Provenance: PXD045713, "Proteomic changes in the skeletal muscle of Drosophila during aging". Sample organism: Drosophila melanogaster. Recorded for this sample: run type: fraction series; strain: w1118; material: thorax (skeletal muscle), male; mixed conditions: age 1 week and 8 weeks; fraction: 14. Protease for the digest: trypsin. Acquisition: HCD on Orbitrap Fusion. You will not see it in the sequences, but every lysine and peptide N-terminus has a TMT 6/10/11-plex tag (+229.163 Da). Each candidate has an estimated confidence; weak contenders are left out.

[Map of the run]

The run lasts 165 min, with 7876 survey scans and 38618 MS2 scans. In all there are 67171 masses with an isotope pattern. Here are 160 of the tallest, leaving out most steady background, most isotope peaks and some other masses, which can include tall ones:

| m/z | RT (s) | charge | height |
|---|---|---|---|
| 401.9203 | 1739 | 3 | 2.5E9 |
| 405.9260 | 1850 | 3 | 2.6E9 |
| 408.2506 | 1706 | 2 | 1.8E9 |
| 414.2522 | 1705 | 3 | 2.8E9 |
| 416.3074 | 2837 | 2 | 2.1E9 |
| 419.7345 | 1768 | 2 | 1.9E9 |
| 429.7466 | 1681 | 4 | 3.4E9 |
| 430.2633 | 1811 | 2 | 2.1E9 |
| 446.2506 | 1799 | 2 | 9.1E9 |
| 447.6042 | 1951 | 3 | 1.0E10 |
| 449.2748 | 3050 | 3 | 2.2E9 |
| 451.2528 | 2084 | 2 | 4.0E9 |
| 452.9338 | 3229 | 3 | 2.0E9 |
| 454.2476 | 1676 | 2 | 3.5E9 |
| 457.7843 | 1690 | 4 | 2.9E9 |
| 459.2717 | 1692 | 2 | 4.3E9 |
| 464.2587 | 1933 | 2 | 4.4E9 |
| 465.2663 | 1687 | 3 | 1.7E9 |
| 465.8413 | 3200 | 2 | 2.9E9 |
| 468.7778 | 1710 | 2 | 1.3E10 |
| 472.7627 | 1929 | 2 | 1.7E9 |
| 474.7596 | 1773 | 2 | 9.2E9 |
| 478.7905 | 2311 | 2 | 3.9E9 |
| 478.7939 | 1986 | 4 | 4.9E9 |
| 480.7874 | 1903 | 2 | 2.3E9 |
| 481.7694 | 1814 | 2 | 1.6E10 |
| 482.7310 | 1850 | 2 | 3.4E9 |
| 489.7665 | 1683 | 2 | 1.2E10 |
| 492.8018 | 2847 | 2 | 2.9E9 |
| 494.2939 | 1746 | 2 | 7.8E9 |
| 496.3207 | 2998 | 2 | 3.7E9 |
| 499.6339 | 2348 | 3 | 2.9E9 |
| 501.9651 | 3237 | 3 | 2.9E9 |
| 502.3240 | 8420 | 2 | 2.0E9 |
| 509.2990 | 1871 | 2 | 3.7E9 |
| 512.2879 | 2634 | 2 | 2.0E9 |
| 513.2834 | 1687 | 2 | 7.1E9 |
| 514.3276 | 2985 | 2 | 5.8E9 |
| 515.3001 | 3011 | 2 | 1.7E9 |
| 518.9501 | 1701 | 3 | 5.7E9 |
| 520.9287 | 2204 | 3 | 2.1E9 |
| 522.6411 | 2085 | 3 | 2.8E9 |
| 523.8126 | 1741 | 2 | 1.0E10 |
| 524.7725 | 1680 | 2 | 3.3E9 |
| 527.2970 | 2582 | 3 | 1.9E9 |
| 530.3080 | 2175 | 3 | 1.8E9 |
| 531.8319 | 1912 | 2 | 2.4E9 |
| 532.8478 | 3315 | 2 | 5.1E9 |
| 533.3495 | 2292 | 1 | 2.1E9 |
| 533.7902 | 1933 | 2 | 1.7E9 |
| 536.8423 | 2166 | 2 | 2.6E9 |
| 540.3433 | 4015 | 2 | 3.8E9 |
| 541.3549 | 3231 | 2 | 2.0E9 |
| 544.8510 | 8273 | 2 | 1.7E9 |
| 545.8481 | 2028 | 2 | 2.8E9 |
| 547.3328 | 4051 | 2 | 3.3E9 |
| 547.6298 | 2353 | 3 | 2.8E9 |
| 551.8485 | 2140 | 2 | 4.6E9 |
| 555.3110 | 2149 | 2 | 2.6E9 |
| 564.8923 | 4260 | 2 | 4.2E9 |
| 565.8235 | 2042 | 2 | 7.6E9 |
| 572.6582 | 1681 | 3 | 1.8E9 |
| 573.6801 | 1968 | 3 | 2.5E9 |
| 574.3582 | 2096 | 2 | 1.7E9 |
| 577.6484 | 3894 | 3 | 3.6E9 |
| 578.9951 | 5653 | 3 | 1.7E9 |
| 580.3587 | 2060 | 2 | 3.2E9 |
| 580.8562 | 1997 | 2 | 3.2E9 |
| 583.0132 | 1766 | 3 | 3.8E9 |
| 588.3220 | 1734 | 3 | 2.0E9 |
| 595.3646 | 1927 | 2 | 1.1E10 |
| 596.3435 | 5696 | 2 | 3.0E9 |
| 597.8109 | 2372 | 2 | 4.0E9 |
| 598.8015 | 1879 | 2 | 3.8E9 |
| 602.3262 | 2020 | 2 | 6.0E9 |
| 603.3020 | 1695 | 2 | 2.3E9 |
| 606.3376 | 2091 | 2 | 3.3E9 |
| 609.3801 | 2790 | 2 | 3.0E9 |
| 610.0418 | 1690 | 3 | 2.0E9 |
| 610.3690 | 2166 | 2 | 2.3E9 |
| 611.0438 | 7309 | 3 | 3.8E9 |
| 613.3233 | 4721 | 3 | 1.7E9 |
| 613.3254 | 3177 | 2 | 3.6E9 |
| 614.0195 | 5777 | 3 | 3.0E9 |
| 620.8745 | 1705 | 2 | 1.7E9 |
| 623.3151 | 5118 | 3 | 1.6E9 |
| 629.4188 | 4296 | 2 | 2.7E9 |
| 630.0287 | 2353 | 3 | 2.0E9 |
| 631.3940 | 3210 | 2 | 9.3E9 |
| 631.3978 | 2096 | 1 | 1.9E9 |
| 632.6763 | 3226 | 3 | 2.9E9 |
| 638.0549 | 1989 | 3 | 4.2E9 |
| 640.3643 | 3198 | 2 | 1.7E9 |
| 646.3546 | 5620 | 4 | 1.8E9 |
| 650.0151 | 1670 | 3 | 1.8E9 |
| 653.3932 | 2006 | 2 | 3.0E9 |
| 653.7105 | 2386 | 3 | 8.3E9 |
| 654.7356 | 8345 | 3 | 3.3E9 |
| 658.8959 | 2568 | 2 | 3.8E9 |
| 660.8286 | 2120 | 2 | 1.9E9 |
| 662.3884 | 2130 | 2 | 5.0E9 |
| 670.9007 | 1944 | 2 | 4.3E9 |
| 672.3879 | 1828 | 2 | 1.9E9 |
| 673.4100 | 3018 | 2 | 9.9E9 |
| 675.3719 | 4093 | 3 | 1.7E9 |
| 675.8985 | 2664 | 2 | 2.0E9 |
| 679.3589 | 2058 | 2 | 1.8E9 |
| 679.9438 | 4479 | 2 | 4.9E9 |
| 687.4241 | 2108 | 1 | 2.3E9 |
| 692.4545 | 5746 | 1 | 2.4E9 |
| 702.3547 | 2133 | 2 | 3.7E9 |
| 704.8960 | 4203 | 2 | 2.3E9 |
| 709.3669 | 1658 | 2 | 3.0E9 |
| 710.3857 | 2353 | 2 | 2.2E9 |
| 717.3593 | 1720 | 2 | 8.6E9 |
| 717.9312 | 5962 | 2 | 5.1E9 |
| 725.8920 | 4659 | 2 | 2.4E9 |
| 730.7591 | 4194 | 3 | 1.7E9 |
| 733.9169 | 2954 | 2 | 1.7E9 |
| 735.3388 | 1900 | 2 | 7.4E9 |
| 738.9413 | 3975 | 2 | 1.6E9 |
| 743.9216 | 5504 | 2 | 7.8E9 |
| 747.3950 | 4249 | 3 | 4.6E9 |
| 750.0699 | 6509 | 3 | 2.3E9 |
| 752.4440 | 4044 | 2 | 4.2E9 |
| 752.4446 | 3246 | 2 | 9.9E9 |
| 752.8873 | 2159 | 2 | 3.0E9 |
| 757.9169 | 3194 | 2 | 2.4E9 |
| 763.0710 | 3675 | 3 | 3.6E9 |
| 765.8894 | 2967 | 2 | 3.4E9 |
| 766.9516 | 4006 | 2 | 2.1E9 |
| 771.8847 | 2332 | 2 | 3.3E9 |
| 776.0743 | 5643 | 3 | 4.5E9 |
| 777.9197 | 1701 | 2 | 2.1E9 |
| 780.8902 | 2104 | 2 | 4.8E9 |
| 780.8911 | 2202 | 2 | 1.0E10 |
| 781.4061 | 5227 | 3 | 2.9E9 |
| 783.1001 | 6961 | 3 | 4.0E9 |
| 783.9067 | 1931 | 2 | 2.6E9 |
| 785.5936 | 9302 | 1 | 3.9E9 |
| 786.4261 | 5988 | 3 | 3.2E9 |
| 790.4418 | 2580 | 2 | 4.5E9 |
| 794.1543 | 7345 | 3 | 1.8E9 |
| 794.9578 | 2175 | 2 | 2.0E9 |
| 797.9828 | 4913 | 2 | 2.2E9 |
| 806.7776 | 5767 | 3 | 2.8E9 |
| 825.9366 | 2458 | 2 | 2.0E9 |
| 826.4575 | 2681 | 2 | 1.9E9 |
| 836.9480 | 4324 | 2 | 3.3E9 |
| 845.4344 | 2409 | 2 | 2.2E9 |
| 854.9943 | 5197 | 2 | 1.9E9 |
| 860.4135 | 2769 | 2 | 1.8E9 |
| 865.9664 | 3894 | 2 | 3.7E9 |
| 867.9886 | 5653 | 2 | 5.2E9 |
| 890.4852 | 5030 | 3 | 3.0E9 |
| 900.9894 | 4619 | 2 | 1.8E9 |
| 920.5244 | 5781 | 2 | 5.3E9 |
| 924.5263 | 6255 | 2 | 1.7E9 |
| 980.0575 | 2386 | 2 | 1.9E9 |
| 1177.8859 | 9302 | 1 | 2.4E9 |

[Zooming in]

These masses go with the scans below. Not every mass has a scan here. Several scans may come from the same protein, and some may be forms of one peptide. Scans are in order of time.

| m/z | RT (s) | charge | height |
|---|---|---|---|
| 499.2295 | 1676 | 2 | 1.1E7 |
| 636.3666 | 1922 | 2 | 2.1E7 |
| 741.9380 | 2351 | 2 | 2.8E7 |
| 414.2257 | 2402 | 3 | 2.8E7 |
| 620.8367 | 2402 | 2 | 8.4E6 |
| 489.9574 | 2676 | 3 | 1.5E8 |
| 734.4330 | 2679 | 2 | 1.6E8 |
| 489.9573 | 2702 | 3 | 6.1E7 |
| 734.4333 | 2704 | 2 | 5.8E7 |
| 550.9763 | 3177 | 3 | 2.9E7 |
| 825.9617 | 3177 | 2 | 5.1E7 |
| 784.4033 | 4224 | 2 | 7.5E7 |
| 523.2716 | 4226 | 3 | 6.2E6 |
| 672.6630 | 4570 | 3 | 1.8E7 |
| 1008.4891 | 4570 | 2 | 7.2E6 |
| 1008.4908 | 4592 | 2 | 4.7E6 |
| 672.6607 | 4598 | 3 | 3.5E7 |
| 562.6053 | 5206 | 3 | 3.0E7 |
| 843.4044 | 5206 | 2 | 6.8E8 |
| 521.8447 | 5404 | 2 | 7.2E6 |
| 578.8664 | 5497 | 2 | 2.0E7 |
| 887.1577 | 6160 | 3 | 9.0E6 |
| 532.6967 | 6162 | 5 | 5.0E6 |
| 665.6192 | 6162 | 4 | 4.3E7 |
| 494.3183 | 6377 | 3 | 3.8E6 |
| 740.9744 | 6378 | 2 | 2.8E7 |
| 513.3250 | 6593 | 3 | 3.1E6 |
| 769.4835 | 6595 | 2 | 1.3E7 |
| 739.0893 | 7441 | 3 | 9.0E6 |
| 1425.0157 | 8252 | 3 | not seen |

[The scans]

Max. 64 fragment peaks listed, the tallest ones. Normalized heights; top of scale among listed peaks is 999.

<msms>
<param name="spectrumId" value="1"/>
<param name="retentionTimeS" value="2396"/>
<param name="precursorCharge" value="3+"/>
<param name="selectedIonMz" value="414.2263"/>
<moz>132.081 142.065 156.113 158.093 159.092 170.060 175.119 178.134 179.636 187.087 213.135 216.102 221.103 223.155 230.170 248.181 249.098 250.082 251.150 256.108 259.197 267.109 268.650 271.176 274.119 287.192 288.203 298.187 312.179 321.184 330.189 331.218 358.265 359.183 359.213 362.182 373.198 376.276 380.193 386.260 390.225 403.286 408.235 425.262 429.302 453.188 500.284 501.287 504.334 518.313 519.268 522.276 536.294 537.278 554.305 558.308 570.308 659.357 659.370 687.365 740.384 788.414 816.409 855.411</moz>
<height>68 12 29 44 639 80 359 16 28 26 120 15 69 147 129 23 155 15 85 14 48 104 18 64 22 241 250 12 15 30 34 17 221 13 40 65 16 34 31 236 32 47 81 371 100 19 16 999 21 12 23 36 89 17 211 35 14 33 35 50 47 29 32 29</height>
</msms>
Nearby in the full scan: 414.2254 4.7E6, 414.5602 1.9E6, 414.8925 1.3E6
Peptide call: GVDWEHIR (confidence 0.99)
From: Serine/threonine-protein kinase tricornered (trc, Q9NBK5)
Fragment assignments: 501.29 b3, 159.09 imm. W, 425.26 y3, 175.12 y1, 288.20 y2, 287.19 b1, 386.26 b2, 358.27 a2, 554.31 y4, 249.10 internal EH-H2O, 223.16 internal HI-CO, 230.17 cleaved tag, 213.14 y3++, 267.11 internal EH, 536.29 y4-H2O, 251.15 internal HI, 408.24 y3-NH3, 362.18 y5-NH3++, 271.18 y2-NH3, 687.37 b4, 259.20 a1, 740.38 y5, 158.09 y1-NH3, 659.37 a4, 816.41 b5, 380.19 internal EHI, 855.41 y6, 788.41 a5, 453.19 internal WEH, 268.65 y4-H2O++, 537.28 y4-NH3

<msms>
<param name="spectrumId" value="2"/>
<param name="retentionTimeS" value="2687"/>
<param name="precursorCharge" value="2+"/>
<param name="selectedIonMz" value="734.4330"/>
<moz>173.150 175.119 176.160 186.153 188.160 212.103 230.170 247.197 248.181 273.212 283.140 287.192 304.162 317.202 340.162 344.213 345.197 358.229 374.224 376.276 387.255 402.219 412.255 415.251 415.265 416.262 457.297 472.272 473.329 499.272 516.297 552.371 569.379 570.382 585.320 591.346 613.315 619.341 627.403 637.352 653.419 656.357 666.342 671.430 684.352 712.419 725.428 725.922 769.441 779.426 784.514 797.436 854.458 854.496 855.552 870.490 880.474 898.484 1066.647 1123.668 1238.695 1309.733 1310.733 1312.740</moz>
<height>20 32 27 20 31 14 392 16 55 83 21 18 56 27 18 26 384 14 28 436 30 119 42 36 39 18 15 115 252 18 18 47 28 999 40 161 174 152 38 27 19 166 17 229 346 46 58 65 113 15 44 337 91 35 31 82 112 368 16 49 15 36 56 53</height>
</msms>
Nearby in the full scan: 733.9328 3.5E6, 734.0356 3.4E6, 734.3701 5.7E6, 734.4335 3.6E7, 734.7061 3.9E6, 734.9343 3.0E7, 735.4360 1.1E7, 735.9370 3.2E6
Peptide call: DGPNALTPPK (confidence 0.99)
From: Sodium/potassium-transporting ATPase subunit alpha (Atpalpha, P13607)
Fragment assignments: 570.38 y3, 376.28 y1, 230.17 cleaved tag, 345.20 b1, 898.48 b7, 684.35 b5, 797.44 b6, 473.33 y2, 671.43 y4, 613.32 b4, 656.36 a5, 402.22 b2, 769.44 a6, 880.47 b7-H2O, 870.49 a7, 725.92 precursor-NH3++, 725.43 precursor-H2O++, 1123.67 y9, 552.37 y3-H2O, 784.51 y5, 585.32 a4, 855.55 y6, 374.22 a2, 317.20 a1, 283.14 internal PNA, 653.42 y4-H2O, 499.27 b3, 340.16 internal GPNA, 666.34 b5-H2O, 1066.65 y8, 779.43 b6-H2O, 212.10 internal PN

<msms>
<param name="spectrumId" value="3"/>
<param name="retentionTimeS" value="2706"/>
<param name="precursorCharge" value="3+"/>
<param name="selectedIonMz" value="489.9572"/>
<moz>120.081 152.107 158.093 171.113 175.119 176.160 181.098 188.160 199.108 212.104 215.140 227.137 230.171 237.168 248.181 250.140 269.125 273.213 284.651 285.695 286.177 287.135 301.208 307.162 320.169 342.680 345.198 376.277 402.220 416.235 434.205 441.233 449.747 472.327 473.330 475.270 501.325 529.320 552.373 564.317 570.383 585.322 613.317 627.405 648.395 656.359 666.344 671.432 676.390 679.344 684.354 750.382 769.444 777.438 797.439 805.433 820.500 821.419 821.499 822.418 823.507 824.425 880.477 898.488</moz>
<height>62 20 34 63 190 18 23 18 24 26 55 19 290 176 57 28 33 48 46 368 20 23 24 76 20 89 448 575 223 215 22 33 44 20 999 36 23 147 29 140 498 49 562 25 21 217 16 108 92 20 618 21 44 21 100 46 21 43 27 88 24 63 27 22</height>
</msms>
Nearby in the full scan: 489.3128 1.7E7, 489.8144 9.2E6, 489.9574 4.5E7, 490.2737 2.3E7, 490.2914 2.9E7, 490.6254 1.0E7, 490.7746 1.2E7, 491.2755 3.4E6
The same neutral mass as scan 2, in a different charge state and at about the same time. The peaks in common include scan 2's b4, b5, b6, b7, y1, y2, y3 and y4.
Peptide call: DGPNALTPPK (confidence 0.99)
From: Sodium/potassium-transporting ATPase subunit alpha (Atpalpha, P13607)
Fragment assignments: 473.33 y2, 684.35 b5, 376.28 y1, 613.32 b4, 570.38 y3, 345.20 b1, 285.70 y3++, 230.17 cleaved tag, 402.22 b2, 656.36 a5, 237.17 y2++, 671.43 y4, 797.44 b6, 171.11 internal TP-CO, 215.14 internal LT, 585.32 a4, 769.44 a6, 269.13 internal GPN, 552.37 y3-H2O, 880.48 b7-H2O, 212.10 internal PN, 199.11 internal TP, 181.10 internal TP-H2O, 898.49 b7, 286.18 internal ALT, 666.34 b5-H2O

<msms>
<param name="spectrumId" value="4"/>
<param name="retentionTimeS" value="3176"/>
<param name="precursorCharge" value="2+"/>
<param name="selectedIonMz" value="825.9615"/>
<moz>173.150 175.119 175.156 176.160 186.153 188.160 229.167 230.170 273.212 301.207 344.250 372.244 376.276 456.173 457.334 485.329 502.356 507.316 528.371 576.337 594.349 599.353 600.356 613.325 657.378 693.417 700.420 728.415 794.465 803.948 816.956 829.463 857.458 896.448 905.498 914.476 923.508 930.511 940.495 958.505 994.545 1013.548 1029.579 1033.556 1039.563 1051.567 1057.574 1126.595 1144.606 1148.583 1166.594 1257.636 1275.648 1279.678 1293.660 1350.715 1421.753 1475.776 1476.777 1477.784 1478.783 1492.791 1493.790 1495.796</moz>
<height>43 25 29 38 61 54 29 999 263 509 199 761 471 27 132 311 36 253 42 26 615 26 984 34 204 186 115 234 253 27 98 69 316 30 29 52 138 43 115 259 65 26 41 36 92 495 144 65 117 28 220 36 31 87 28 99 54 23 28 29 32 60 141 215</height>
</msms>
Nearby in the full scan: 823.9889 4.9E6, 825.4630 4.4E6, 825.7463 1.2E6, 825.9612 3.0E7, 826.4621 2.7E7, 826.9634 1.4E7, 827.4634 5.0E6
Peptide call: AAIDGAETVSMK (confidence 0.99)
From: ATP-dependent zinc metalloprotease YME1L (YME1L, F3YDF1)
Fragment assignments: 230.17 cleaved tag, 600.36 b4, 372.24 b2, 594.35 y3, 301.21 b1, 1051.57 y8, 376.28 y1, 857.46 b7, 485.33 b3, 273.21 a1, 958.51 b8, 507.32 y2, 794.47 y5, 728.42 b6, 1166.59 y9, 657.38 b5, 344.25 a2, 693.42 y4, 1057.57 b9, 923.51 y6, 457.33 a3, 1144.61 b10, 940.50 b8-H2O, 700.42 a6, 1350.72 y11, 816.96 precursor-H2O++, 1039.56 b9-H2O, 1279.68 y10, 829.46 a7, 1126.60 b10-H2O, 994.55 y7, 930.51 a8, 1029.58 a9, 1033.56 y8-H2O, 1257.64 b11-H2O, 1275.65 b11, 905.50 y6-H2O, 1148.58 y9-H2O, 576.34 y3-H2O

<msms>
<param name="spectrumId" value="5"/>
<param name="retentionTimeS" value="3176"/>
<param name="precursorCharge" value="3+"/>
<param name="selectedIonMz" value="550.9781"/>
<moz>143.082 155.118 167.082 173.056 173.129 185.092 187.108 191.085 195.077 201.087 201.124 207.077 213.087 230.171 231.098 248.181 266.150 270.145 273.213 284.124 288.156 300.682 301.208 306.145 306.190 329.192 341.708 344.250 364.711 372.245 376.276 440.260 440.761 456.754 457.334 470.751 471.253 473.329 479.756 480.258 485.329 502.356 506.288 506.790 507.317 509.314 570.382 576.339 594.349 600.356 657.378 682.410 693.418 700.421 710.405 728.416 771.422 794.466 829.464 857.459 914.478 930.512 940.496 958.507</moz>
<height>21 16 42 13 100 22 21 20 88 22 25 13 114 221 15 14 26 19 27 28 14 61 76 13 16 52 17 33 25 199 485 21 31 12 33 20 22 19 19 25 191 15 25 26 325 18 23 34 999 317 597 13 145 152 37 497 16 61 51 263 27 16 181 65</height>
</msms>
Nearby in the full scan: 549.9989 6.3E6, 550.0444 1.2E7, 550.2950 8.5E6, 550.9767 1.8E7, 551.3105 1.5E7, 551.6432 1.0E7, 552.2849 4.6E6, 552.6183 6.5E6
Same neutral mass as scan 4, in a different charge state and at about the same time. Recurring here: scan 4's b6, b7, b8, y1, y2, y3, y4 and y5.
Peptide call: AAIDGAETVSMK (confidence 0.99)
From: ATP-dependent zinc metalloprotease YME1L (YME1L, F3YDF1)
Fragment assignments: 594.35 y3, 657.38 b5, 728.42 b6, 376.28 y1, 507.32 y2, 600.36 b4, 857.46 b7, 230.17 cleaved tag, 372.25 b2, 485.33 b3, 940.50 b8-H2O, 700.42 a6, 693.42 y4, 213.09 internal ET-H2O, 173.13 internal TV-CO, 301.21 b1, 958.51 b8, 794.47 y5, 829.46 a7, 710.41 b6-H2O, 576.34 y3-H2O, 344.25 a2, 457.33 a3, 273.21 a1, 201.12 internal TV, 201.09 internal AE, 187.11 internal VS, 270.15 internal TVS-H2O, 930.51 a8, 231.10 internal ET, 288.16 internal TVS, 173.06 internal DG

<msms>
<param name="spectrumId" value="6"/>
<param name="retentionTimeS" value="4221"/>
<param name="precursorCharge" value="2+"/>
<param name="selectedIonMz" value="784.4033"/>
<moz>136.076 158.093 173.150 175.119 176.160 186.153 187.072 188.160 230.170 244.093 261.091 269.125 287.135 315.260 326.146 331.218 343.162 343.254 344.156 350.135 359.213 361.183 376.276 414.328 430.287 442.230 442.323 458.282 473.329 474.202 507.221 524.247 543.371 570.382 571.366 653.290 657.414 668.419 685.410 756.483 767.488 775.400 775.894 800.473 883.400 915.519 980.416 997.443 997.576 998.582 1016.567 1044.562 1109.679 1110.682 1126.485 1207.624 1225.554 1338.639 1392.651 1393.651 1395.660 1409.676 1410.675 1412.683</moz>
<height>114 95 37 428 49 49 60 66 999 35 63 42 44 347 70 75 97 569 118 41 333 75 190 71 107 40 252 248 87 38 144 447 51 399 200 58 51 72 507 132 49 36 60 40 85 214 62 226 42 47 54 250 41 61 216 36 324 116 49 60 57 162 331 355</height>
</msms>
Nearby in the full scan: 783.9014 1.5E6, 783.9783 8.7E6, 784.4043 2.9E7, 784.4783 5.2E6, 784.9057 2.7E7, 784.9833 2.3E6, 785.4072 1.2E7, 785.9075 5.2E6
Peptide call: LVENVMEYGER (confidence 0.99)
From: AT04450p (CG11891, Q8T4C5)
Fragment assignments: 230.17 cleaved tag, 343.25 b1, 685.41 b4, 524.25 y4, 175.12 y1, 315.26 a1, 1225.55 y10, 442.32 b2, 1044.56 b7, 997.44 y8, 1126.49 y9, 915.52 b6, 571.37 b3, 507.22 y4-NH3, 344.16 y3-NH3, 136.08 imm. Y, 343.16 internal VEN, 158.09 y1-NH3, 883.40 y7, 361.18 y3, 414.33 a2, 261.09 internal ME, 980.42 y8-NH3, 187.07 internal GE, 775.89 precursor-NH3++, 653.29 y5, 1016.57 a7, 657.41 a4, 543.37 a3, 287.14 y2-NH3, 350.14 internal EYG, 442.23 internal VENV, 474.20 internal ENVM, 775.40 precursor-H2O++, 1207.62 b8, 244.09 internal EN

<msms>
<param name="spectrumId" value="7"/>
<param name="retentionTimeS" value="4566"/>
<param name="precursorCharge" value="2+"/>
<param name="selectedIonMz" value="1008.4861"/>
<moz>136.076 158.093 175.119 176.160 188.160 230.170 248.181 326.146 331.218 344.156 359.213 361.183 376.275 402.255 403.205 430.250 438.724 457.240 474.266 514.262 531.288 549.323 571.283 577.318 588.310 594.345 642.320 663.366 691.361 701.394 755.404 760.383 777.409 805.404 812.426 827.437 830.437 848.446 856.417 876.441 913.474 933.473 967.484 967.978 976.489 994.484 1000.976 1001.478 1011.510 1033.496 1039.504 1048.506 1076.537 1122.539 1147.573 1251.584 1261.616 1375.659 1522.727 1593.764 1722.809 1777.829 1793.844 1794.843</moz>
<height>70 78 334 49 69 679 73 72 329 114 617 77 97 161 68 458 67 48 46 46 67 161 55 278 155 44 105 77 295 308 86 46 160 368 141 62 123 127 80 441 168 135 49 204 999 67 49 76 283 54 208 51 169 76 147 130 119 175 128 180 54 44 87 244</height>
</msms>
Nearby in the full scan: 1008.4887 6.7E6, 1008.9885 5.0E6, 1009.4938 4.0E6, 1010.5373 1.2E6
Peptide call: EAFNNAYM(+15.99)ELGGLGER (confidence 0.99)
From: Sodium/potassium-transporting ATPase subunit alpha (Atpalpha, P13607)
Fragment assignments: 976.49 precursor-CH4SO++, 230.17 cleaved tag, 359.21 b1, 430.25 b2, 876.44 b6, 805.40 b5, 175.12 y1, 331.22 a1, 701.39 y7, 691.36 b4, 1011.51 a7, 577.32 b3, 1039.50 b7, 1593.76 y15-CH4SO, 1375.66 y13-CH4SO, 1076.54 y10-CH4SO, 913.47 y9-CH4SO, 402.26 a2, 549.32 a3, 777.41 a5, 588.31 y6, 1147.57 y11-CH4SO, 812.43 y8-H2O, 1251.58 b9-CH4SO, 1522.73 y14-CH4SO, 848.45 a6, 830.44 y8, 1261.62 y12-CH4SO, 344.16 y3-NH3, 158.09 y1-NH3, 361.18 y3, 663.37 a4, 1122.54 b8-CH4SO, 136.08 imm. Y, 531.29 y5, 571.28 y6-NH3, 457.24 y4-NH3, 474.27 y4, 514.26 y5-NH3

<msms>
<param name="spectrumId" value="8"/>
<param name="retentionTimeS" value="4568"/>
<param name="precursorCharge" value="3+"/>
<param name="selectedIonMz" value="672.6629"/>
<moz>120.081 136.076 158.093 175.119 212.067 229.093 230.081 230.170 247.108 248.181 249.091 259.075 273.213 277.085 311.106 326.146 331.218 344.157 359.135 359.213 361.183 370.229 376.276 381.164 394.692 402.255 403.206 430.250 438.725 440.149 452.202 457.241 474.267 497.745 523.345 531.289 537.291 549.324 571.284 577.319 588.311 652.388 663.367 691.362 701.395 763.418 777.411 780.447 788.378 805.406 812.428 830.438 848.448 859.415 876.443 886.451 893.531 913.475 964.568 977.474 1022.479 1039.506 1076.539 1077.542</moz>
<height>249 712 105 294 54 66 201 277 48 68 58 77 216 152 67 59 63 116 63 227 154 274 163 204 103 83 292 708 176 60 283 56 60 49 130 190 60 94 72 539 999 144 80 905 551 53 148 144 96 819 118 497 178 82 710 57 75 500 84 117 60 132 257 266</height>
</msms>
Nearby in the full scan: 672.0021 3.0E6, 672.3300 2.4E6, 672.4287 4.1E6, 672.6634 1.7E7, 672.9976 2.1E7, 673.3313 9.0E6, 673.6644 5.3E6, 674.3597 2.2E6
The same neutral mass as scan 7, in a different charge state and at about the same time. The peaks in common include scan 7's b7, y1, y3, y4, y5, y6, y7 and y8.
Peptide call: EAFNNAYM(+15.99)ELGGLGER (confidence 0.99)
From: Sodium/potassium-transporting ATPase subunit alpha (Atpalpha, P13607)
Fragment assignments: 588.31 y6, 691.36 b4, 805.41 b5, 136.08 imm. Y, 876.44 b6, 430.25 b2, 701.40 y7, 577.32 b3, 913.48 y9-CH4SO, 830.44 y8, 175.12 y1, 230.17 cleaved tag, 1077.54 y10-CH4SO isotope, 1076.54 y10-CH4SO, 120.08 imm. F, 359.21 b1, 531.29 y5, 848.45 a6, 361.18 y3, 277.09 internal M(+15.99)E, 777.41 a5, 1039.51 b7, 812.43 y8-H2O, 977.47 y9, 344.16 y3-NH3, 158.09 y1-NH3, 788.38 b5-NH3, 549.32 a3, 402.26 a2, 859.42 b6-NH3, 663.37 a4, 259.08 internal M(+15.99)E-H2O, 571.28 y6-NH3, 311.11 internal YM(+15.99), 229.09 internal NN, 331.22 a1, 1022.48 b7-NH3, 440.15 internal YM(+15.99)E, 474.27 y4, 249.09 internal M(+15.99)E-CO, 457.24 y4-NH3

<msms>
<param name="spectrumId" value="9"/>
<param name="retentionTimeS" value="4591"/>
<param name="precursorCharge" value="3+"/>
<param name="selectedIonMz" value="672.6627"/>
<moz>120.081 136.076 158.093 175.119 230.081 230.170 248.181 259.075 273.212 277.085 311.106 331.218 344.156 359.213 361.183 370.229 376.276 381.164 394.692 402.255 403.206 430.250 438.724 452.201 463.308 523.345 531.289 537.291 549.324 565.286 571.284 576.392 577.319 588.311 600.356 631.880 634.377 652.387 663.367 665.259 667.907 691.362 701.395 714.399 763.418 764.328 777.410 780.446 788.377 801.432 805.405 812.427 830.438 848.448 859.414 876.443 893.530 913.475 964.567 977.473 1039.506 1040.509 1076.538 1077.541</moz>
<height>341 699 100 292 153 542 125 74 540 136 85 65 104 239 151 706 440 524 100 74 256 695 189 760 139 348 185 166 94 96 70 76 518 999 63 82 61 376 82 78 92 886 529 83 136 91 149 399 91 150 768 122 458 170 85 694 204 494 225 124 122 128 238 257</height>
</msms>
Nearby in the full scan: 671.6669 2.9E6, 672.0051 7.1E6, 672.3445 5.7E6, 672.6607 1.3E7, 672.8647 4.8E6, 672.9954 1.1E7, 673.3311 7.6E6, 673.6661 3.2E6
Same precursor as scan 8 and at about the same time. The peaks in common include that scan's b7, y1, y3, y5, y6, y7, y8 and y9.
Peptide call: EAFNNAYM(+15.99)ELGGLGER (confidence 0.99)
From: Sodium/potassium-transporting ATPase subunit alpha (Atpalpha, P13607)
Fragment assignments: 588.31 y6, 691.36 b4, 805.41 b5, 136.08 imm. Y, 430.25 b2, 876.44 b6, 230.17 cleaved tag, 701.40 y7, 577.32 b3, 913.48 y9-CH4SO, 830.44 y8, 120.08 imm. F, 175.12 y1, 1077.54 y10-CH4SO isotope, 359.21 b1, 1076.54 y10-CH4SO, 531.29 y5, 848.45 a6, 361.18 y3, 777.41 a5, 277.09 internal M(+15.99)E, 1040.51 b7 isotope, 977.47 y9, 812.43 y8-H2O, 1039.51 b7, 344.16 y3-NH3, 158.09 y1-NH3, 549.32 a3, 788.38 b5-NH3, 311.11 internal YM(+15.99), 859.41 b6-NH3, 663.37 a4, 402.26 a2, 259.08 internal M(+15.99)E-H2O, 571.28 y6-NH3, 331.22 a1

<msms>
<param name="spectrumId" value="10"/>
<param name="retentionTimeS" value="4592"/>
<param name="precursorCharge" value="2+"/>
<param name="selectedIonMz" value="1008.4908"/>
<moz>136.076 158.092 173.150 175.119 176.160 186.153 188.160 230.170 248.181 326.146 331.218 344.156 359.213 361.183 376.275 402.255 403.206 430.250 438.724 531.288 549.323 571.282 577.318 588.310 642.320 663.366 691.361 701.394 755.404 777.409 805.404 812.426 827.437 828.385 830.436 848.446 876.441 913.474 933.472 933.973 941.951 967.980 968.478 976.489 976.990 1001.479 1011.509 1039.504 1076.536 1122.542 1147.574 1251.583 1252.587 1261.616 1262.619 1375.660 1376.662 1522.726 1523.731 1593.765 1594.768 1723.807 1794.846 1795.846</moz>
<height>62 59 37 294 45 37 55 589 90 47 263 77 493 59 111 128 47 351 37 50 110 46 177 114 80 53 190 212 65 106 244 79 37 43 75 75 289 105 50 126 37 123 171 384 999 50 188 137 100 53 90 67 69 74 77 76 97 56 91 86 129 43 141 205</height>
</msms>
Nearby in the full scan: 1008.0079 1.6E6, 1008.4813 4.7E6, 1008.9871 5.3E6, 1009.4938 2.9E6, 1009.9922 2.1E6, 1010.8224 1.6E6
The same neutral mass as scan 8, in a different charge state and at about the same time. Shared peaks include that scan's b6, b7, y1, y3, y5, y6, y7 and y8.
Peptide call: EAFNNAYM(+15.99)ELGGLGER (confidence 0.99)
From: Sodium/potassium-transporting ATPase subunit alpha (Atpalpha, P13607)
Fragment assignments: 230.17 cleaved tag, 359.21 b1, 976.49 precursor-CH4SO++, 430.25 b2, 175.12 y1, 876.44 b6, 331.22 a1, 805.40 b5, 701.39 y7, 691.36 b4, 1011.51 a7, 577.32 b3, 1039.50 b7, 1594.77 y15-CH4SO isotope, 402.26 a2, 588.31 y6, 549.32 a3, 777.41 a5, 913.47 y9-CH4SO, 1076.54 y10-CH4SO, 1376.66 y13-CH4SO isotope, 1523.73 y14-CH4SO isotope, 1147.57 y11-CH4SO, 1593.77 y15-CH4SO, 812.43 y8-H2O, 1262.62 y12-CH4SO isotope, 344.16 y3-NH3, 1375.66 y13-CH4SO, 830.44 y8, 848.45 a6, 1261.62 y12-CH4SO, 1252.59 b9-CH4SO isotope, 1251.58 b9-CH4SO, 136.08 imm. Y, 361.18 y3, 158.09 y1-NH3, 1522.73 y14-CH4SO, 663.37 a4, 1122.54 b8-CH4SO, 531.29 y5, 571.28 y6-NH3

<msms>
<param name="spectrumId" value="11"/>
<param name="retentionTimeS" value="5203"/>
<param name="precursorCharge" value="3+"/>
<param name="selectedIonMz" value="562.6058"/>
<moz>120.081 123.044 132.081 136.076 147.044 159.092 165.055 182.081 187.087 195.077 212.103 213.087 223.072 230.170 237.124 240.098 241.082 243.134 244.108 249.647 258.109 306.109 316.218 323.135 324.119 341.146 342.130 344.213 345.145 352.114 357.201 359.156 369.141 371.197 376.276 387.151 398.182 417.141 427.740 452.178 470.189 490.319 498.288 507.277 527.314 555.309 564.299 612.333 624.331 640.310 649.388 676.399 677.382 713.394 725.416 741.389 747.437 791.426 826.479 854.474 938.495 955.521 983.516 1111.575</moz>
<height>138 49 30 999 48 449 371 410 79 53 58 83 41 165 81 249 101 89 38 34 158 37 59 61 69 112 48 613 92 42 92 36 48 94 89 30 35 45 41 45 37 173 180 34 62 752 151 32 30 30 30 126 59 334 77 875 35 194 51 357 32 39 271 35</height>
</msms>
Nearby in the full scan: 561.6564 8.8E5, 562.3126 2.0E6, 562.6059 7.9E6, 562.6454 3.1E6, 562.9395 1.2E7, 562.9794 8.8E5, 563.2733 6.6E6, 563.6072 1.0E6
Peptide call: NPGGWLEQETYY (confidence 0.99)
From: Sodium/potassium-transporting ATPase subunit alpha (Atpalpha, P13607)
Fragment assignments: 136.08 imm. Y, 741.39 b5, 555.31 b4, 344.21 b1, 159.09 imm. W, 182.08 y1, 854.47 b6, 713.39 a5, 983.52 b7, 240.10 internal EQ-H2O, 498.29 b3, 230.17 cleaved tag, 258.11 internal EQ, 341.15 internal QET-H2O, 345.15 y2, 243.13 internal LE, 527.31 a4, 316.22 a1, 212.10 internal PGG, 826.48 a6, 369.14 internal EQE-H2O, 955.52 a7, 244.11 internal GW, 359.16 internal QET, 398.18 internal PGGW, 1111.58 b8, 640.31 internal PGGWLE, 387.15 internal EQE

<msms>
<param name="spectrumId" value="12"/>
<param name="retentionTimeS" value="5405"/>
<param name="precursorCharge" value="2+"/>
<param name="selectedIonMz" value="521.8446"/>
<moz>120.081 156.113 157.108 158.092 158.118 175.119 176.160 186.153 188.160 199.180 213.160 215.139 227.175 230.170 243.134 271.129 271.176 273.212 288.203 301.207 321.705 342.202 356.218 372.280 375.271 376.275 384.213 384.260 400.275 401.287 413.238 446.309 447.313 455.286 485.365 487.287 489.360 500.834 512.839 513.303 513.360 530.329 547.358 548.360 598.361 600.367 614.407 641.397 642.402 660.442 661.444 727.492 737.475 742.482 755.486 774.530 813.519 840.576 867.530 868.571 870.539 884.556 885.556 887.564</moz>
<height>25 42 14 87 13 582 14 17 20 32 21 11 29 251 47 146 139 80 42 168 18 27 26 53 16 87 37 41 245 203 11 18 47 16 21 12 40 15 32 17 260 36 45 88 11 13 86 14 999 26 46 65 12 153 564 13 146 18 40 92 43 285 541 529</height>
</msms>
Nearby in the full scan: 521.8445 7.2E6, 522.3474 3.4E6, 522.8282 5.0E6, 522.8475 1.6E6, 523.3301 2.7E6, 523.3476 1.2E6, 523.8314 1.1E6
Peptide call: AVLELLR (confidence 0.99)
From: Ectopic P granules protein 5 homolog (Epg5, Q9VE34)
Fragment assignments: 642.40 b4, 175.12 y1, 755.49 b5, 513.36 b3, 230.17 cleaved tag, 400.28 b2, 401.29 y3, 301.21 b1, 742.48 y6, 271.18 y2-NH3, 868.57 b6, 158.09 y1-NH3, 614.41 a4, 273.21 a1, 727.49 a5, 372.28 a2, 243.13 internal LE, 288.20 y2, 384.26 y3-NH3, 530.33 y4, 199.18 internal LL-CO, 512.84 precursor-H2O++, 227.18 internal LL, 342.20 internal VLE, 356.22 internal LEL, 213.16 internal VL, 485.37 a3, 840.58 a6, 513.30 y4-NH3, 455.29 internal VLEL, 157.11 y1-H2O, 737.48 b5-H2O, 215.14 internal LE-CO

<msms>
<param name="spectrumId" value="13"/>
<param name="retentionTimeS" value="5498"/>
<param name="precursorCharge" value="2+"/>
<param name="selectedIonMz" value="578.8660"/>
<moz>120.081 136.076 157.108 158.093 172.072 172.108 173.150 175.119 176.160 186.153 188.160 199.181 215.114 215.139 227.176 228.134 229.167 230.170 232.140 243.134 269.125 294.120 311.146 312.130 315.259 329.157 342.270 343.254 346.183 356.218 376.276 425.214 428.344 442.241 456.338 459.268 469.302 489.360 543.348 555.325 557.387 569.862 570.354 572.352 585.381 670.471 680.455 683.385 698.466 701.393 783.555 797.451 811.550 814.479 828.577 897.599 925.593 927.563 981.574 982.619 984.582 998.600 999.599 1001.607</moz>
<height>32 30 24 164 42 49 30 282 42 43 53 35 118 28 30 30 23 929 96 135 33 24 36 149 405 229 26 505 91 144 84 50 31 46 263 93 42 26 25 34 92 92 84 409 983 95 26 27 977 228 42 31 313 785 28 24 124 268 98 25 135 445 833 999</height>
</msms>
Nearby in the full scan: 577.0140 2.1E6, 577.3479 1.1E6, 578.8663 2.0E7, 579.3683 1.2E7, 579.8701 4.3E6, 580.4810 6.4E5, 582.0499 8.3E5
Peptide call: LLELVQGR (confidence 0.90)
From: Osiris 10b (Osi10b, A0A6H2EDL7)
Fragment assignments: 585.38 b3, 698.47 b4, 230.17 cleaved tag, 814.48 y7, 343.25 b1, 572.35 y5, 315.26 a1, 175.12 y1, 456.34 b2, 701.39 y6, 158.09 y1-NH3, 356.22 internal LEL, 243.13 internal LE, 925.59 b6, 215.11 y2-NH3, 232.14 y2, 670.47 a4, 459.27 y4, 569.86 precursor-H2O++, 557.39 a3, 570.35 precursor-NH3++, 442.24 y4-NH3, 555.33 y5-NH3, 428.34 a2, 797.45 y7-NH3, 228.13 internal VQ, 215.14 internal LE-CO, 683.39 y6-H2O, 680.46 b4-H2O, 982.62 b7, 157.11 y1-H2O, 897.60 a6

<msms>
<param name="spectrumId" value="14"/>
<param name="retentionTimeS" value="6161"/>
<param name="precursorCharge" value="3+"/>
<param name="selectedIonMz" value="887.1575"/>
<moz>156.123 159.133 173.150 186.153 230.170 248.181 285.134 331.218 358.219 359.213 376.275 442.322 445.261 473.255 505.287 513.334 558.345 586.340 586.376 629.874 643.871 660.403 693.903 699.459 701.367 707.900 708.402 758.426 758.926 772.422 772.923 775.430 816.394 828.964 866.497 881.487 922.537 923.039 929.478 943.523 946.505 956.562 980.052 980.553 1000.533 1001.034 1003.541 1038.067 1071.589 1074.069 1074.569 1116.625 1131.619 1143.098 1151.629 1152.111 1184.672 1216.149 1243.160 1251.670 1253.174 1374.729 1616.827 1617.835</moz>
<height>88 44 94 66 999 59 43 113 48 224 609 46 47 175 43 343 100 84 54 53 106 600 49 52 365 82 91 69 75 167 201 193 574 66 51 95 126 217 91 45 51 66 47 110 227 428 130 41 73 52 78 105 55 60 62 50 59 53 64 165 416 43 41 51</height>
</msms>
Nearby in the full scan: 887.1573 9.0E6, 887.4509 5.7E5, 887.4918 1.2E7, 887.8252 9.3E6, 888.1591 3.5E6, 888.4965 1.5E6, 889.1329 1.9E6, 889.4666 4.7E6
Peptide call: ENLDDLKQELDIDFHK (confidence 0.99)
From: Sodium/potassium-transporting ATPase subunit alpha (Atpalpha, P13607)
Fragment assignments: 230.17 cleaved tag, 376.28 y1, 660.40 y3, 816.39 b5, 1001.03 b13++ isotope, 701.37 b4, 513.33 y2, 1000.53 b13++, 359.21 b1, 923.04 y11++ isotope, 772.92 b9++ isotope, 775.43 y4, 473.26 b2, 772.42 b9++, 1003.54 y6, 922.54 y11++, 331.22 a1, 643.87 b7++, 1116.63 y7, 558.35 a3, 881.49 precursor-NH3+++, 708.40 b8++ isotope, 929.48 b6, 586.34 b3, 707.90 b8++, 1074.57 b14++ isotope, 828.96 b10++, 586.38 internal DLK, 1074.07 b14++, 980.05 y12++, 445.26 a2, 285.13 internal FH

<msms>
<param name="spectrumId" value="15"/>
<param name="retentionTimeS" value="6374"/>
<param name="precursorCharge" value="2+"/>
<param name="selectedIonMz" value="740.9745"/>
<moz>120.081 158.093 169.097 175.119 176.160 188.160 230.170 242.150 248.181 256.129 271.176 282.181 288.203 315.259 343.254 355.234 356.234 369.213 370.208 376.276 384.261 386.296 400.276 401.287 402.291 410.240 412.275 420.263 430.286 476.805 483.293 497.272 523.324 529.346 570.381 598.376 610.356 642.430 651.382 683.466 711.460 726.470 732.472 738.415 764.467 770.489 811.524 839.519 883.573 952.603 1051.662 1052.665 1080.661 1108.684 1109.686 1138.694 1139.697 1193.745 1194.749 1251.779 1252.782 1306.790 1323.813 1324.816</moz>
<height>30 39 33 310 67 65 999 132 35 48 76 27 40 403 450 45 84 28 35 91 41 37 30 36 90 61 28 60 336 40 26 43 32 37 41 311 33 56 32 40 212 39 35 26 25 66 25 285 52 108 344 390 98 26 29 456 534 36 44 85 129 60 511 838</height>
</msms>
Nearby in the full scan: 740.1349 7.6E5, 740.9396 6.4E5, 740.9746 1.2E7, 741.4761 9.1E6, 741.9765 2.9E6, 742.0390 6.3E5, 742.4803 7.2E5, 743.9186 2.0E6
Peptide call: ISPALQLQLLR (confidence 0.99)
From: Accessory gland protein Acp36DE (Acp36DE, Q9V3R1)
Fragment assignments: 230.17 cleaved tag, 1139.70 y10 isotope, 1138.69 y10, 343.25 b1, 315.26 a1, 1052.67 a8, 1051.66 y9, 430.29 b2, 598.38 b4, 175.12 y1, 839.52 b6, 711.46 b5, 242.15 internal LQ, 952.60 b7, 1080.66 b8, 402.29 a2, 271.18 y2-NH3, 770.49 y6, 410.24 internal PALQ, 642.43 y5, 883.57 y7, 256.13 internal SPA, 355.23 internal LQL, 1194.75 b9 isotope, 384.26 y3-NH3, 570.38 a4, 288.20 y2, 683.47 a5, 158.09 y1-NH3, 529.35 y4, 401.29 y3, 1193.75 b9, 370.21 internal QLQ, 169.10 internal PA, 523.32 internal PALQL, 651.38 internal PALQLQ, 369.21 internal SPAL, 412.28 b2-H2O, 282.18 internal PAL, 483.29 internal LQLQ, 811.52 a6

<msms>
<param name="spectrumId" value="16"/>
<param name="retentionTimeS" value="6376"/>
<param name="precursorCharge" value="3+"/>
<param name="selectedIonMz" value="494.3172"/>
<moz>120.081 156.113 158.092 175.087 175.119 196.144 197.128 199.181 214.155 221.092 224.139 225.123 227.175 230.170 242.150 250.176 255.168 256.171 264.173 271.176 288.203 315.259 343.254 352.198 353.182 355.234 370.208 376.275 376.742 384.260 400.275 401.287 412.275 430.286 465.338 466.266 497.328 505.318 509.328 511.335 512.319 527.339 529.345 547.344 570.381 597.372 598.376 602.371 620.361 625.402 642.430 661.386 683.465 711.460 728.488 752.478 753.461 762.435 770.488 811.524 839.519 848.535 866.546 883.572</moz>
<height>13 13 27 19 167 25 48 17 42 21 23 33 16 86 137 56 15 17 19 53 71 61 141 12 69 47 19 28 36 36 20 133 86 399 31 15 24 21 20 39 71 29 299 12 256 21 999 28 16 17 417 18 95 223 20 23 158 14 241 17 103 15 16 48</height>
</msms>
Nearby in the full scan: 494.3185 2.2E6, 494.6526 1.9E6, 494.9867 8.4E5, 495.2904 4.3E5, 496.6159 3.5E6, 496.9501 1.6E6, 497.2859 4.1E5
The same neutral mass as scan 15, at another charge and at about the same time. Recurring here: scan 15's b6, y1, y2, y3, y4, y5, y6 and y7.
Peptide call: ISPALQLQLLR (confidence 0.99)
From: Accessory gland protein Acp36DE (Acp36DE, Q9V3R1)
Fragment assignments: 598.38 b4, 642.43 y5, 430.29 b2, 529.35 y4, 570.38 a4, 770.49 y6, 711.46 b5, 175.12 y1, 753.46 y6-NH3, 343.25 b1, 242.15 internal LQ, 401.29 y3, 839.52 b6, 683.47 a5, 230.17 cleaved tag, 412.28 b2-H2O, 512.32 y4-NH3, 288.20 y2, 315.26 a1, 271.18 y2-NH3, 883.57 y7, 355.23 internal LQL, 214.16 internal LQ-CO, 511.34 y4-H2O, 384.26 y3-NH3, 527.34 b3, 158.09 y1-NH3, 509.33 b3-H2O, 370.21 internal QLQ, 199.18 internal LL-CO, 811.52 a6, 625.40 y5-NH3, 866.55 y7-NH3, 227.18 internal LL

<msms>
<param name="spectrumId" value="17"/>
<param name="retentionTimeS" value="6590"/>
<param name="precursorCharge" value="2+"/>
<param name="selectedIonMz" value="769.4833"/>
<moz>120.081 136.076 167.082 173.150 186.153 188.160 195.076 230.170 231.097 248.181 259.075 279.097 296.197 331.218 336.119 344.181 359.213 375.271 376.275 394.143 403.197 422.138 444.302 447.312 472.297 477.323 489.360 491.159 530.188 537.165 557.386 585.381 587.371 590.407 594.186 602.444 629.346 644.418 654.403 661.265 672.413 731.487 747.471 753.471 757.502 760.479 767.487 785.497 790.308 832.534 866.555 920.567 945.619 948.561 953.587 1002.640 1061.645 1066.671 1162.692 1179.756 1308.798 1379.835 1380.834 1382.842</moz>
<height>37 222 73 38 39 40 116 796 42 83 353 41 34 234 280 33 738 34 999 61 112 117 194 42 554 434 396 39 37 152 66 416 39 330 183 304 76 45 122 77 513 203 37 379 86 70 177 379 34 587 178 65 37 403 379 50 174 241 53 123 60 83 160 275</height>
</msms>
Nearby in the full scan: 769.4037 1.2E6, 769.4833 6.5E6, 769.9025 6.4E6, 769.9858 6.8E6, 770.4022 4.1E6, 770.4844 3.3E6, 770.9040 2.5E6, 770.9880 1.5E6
Peptide call: EILSLYLTK (confidence 0.99)
From: ATP-dependent zinc metalloprotease YME1L (YME1L, F3YDF1)
Fragment assignments: 376.28 y1, 230.17 cleaved tag, 359.21 b1, 472.30 b2, 672.41 b4, 477.32 y2, 585.38 b3, 948.56 b6, 785.50 b5, 953.59 y6, 753.47 y4, 590.41 y3, 1066.67 y7, 331.22 a1, 136.08 imm. Y, 444.30 a2, 866.56 y5, 767.49 b5-H2O, 1061.65 b7, 1179.76 y8, 654.40 b4-H2O, 757.50 a5, 760.48 precursor-H2O++, 557.39 a3, 920.57 a6, 1162.69 b8, 644.42 a4

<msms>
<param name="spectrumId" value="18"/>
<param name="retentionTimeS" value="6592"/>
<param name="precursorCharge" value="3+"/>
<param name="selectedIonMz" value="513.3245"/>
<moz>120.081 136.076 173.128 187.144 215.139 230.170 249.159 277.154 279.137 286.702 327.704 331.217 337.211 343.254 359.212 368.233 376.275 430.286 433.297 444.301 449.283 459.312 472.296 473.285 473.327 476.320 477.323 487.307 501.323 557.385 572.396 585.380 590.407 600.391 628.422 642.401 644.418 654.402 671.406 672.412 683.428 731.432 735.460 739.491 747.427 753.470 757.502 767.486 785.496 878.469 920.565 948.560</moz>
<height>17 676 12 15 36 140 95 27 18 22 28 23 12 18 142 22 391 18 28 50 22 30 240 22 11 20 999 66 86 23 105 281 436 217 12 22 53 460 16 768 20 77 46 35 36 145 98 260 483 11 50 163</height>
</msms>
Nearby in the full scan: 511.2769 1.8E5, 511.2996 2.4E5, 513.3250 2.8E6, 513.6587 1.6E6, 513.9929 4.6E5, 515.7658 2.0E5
Same neutral mass as scan 17, in a different charge state and at about the same time. Shared peaks include scan 17's b3, b4, b5, b6, y1, y2, y3 and y4.
Peptide call: EILSLYLTK (confidence 0.99)
From: ATP-dependent zinc metalloprotease YME1L (YME1L, F3YDF1)
Fragment assignments: 477.32 y2, 672.41 b4, 136.08 imm. Y, 785.50 b5, 654.40 b4-H2O, 590.41 y3, 376.28 y1, 585.38 b3, 767.49 b5-H2O, 472.30 b2, 948.56 b6, 753.47 y4, 359.21 b1, 230.17 cleaved tag, 572.40 y3-H2O, 757.50 a5, 249.16 internal LY-CO, 644.42 a4, 444.30 a2, 920.57 a6, 735.46 y4-H2O, 215.14 internal LT, 459.31 y2-H2O, 277.15 internal LY, 557.39 a3, 331.22 a1, 368.23 y4-H2O++, 286.70 y3-H2O++, 187.14 internal LT-CO

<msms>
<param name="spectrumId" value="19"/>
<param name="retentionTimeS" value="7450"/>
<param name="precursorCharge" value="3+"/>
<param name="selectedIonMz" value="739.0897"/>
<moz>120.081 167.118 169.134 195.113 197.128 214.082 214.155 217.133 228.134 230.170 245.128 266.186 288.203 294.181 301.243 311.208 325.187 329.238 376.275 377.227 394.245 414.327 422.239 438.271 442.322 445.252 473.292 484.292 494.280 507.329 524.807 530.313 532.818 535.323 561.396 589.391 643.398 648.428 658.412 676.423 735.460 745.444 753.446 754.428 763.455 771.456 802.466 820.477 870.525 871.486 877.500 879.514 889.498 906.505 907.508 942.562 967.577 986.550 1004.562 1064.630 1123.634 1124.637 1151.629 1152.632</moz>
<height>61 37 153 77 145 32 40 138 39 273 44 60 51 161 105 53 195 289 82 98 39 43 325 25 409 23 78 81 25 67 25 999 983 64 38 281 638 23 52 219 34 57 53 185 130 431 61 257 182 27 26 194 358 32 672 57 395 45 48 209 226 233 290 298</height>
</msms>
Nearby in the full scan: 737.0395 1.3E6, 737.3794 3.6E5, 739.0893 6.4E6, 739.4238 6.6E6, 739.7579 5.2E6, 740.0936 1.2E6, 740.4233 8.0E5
Peptide call: no peptide assigned

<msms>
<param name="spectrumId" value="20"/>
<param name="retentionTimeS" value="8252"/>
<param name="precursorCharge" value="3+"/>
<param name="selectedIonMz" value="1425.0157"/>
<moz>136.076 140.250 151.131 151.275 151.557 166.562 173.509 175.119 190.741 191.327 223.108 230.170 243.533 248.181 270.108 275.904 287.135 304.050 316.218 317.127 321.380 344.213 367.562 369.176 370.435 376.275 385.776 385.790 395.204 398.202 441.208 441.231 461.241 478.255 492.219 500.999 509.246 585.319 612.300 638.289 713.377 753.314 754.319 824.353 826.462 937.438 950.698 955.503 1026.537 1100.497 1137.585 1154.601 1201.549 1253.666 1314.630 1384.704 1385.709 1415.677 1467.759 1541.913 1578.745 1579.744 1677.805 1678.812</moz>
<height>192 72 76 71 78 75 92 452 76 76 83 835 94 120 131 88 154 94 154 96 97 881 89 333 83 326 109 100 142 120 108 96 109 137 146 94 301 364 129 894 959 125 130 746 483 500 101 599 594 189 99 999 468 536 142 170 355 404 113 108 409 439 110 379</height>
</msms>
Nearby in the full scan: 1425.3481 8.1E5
Peptide call: NPGSQIEAQVMQGSYSYTGPDGVVYTITYIADENGYR (confidence 0.99)
From: IP05065p (Q29QJ2)
Fragment assignments: 1154.60 b9, 713.38 b5, 638.29 y5, 344.21 b1, 230.17 cleaved tag, 824.35 y7, 955.50 b7, 1026.54 b8, 1253.67 b10, 937.44 y8, 826.46 b6, 1201.55 y10, 175.12 y1, 1579.74 y13 isotope, 1578.75 y13, 1415.68 y12, 585.32 b4, 369.18 internal PDGV, 509.25 y4, 136.08 imm. Y, 1100.50 y9, 1384.70 b11, 316.22 a1, 492.22 y4-NH3, 395.20 y3, 1314.63 y11, 270.11 internal GPD, 612.30 internal PGSQIE, 753.31 y6, 1677.81 y14, 317.13 internal MQG

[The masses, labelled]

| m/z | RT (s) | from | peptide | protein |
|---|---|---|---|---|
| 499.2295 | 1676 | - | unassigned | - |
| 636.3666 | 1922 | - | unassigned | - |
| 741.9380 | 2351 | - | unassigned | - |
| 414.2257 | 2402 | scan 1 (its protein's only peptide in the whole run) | GVDWEHIR | trc (rests on one peptide) |
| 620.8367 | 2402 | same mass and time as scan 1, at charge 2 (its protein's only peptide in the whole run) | GVDWEHIR | trc (rests on one peptide) |
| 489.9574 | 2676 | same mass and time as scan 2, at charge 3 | DGPNALTPPK | Atpalpha |
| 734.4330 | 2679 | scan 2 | DGPNALTPPK | Atpalpha |
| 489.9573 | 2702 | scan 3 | DGPNALTPPK | Atpalpha |
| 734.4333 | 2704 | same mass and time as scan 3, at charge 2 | DGPNALTPPK | Atpalpha |
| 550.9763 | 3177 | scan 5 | AAIDGAETVSMK | YME1L |
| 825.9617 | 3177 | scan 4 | AAIDGAETVSMK | YME1L |
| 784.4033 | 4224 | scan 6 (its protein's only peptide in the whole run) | LVENVMEYGER | AT04450p (Q8T4C5) (rests on one peptide) |
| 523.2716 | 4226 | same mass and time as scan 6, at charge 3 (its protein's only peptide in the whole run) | LVENVMEYGER | AT04450p (Q8T4C5) (rests on one peptide) |
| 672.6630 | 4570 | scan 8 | EAFNNAYM(+15.99)ELGGLGER | Atpalpha |
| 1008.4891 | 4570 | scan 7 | EAFNNAYM(+15.99)ELGGLGER | Atpalpha |
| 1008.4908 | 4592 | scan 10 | EAFNNAYM(+15.99)ELGGLGER | Atpalpha |
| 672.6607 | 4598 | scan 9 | EAFNNAYM(+15.99)ELGGLGER | Atpalpha |
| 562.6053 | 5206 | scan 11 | NPGGWLEQETYY | Atpalpha |
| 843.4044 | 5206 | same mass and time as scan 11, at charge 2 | NPGGWLEQETYY | Atpalpha |
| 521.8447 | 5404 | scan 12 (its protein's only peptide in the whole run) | AVLELLR | Epg5 (rests on one peptide) |
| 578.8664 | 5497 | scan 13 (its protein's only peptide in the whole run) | LLELVQGR | Osi10b (rests on one peptide) |
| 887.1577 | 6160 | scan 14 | ENLDDLKQELDIDFHK | Atpalpha |
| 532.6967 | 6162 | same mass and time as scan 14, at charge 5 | ENLDDLKQELDIDFHK | Atpalpha |
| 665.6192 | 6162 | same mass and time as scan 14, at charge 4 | ENLDDLKQELDIDFHK | Atpalpha |
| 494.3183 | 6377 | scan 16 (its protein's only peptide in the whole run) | ISPALQLQLLR | Acp36DE (rests on one peptide) |
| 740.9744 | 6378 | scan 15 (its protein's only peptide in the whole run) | ISPALQLQLLR | Acp36DE (rests on one peptide) |
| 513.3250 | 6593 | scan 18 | EILSLYLTK | YME1L |
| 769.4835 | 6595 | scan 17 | EILSLYLTK | YME1L |
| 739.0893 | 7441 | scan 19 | unassigned | - |
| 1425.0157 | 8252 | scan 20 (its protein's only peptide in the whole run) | NPGSQIEAQVMQGSYSYTGPDGVVYTITYIADENGYR | IP05065p (Q29QJ2) (rests on one peptide) |

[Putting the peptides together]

- Scans 2, 3, 7, 8, 9, 10, 11 and 14: 4 peptides of Sodium/potassium-transporting ATPase subunit alpha (Atpalpha, P13607). These scans cover residues 48-63, 93-102, 554-569 and 1030-1041 of its 1041 residues.
- Scans 4, 5, 17 and 18: 2 peptides of ATP-dependent zinc metalloprotease YME1L (YME1L, F3YDF1). These scans cover residues 479-487 and 521-532 of its 740 residues.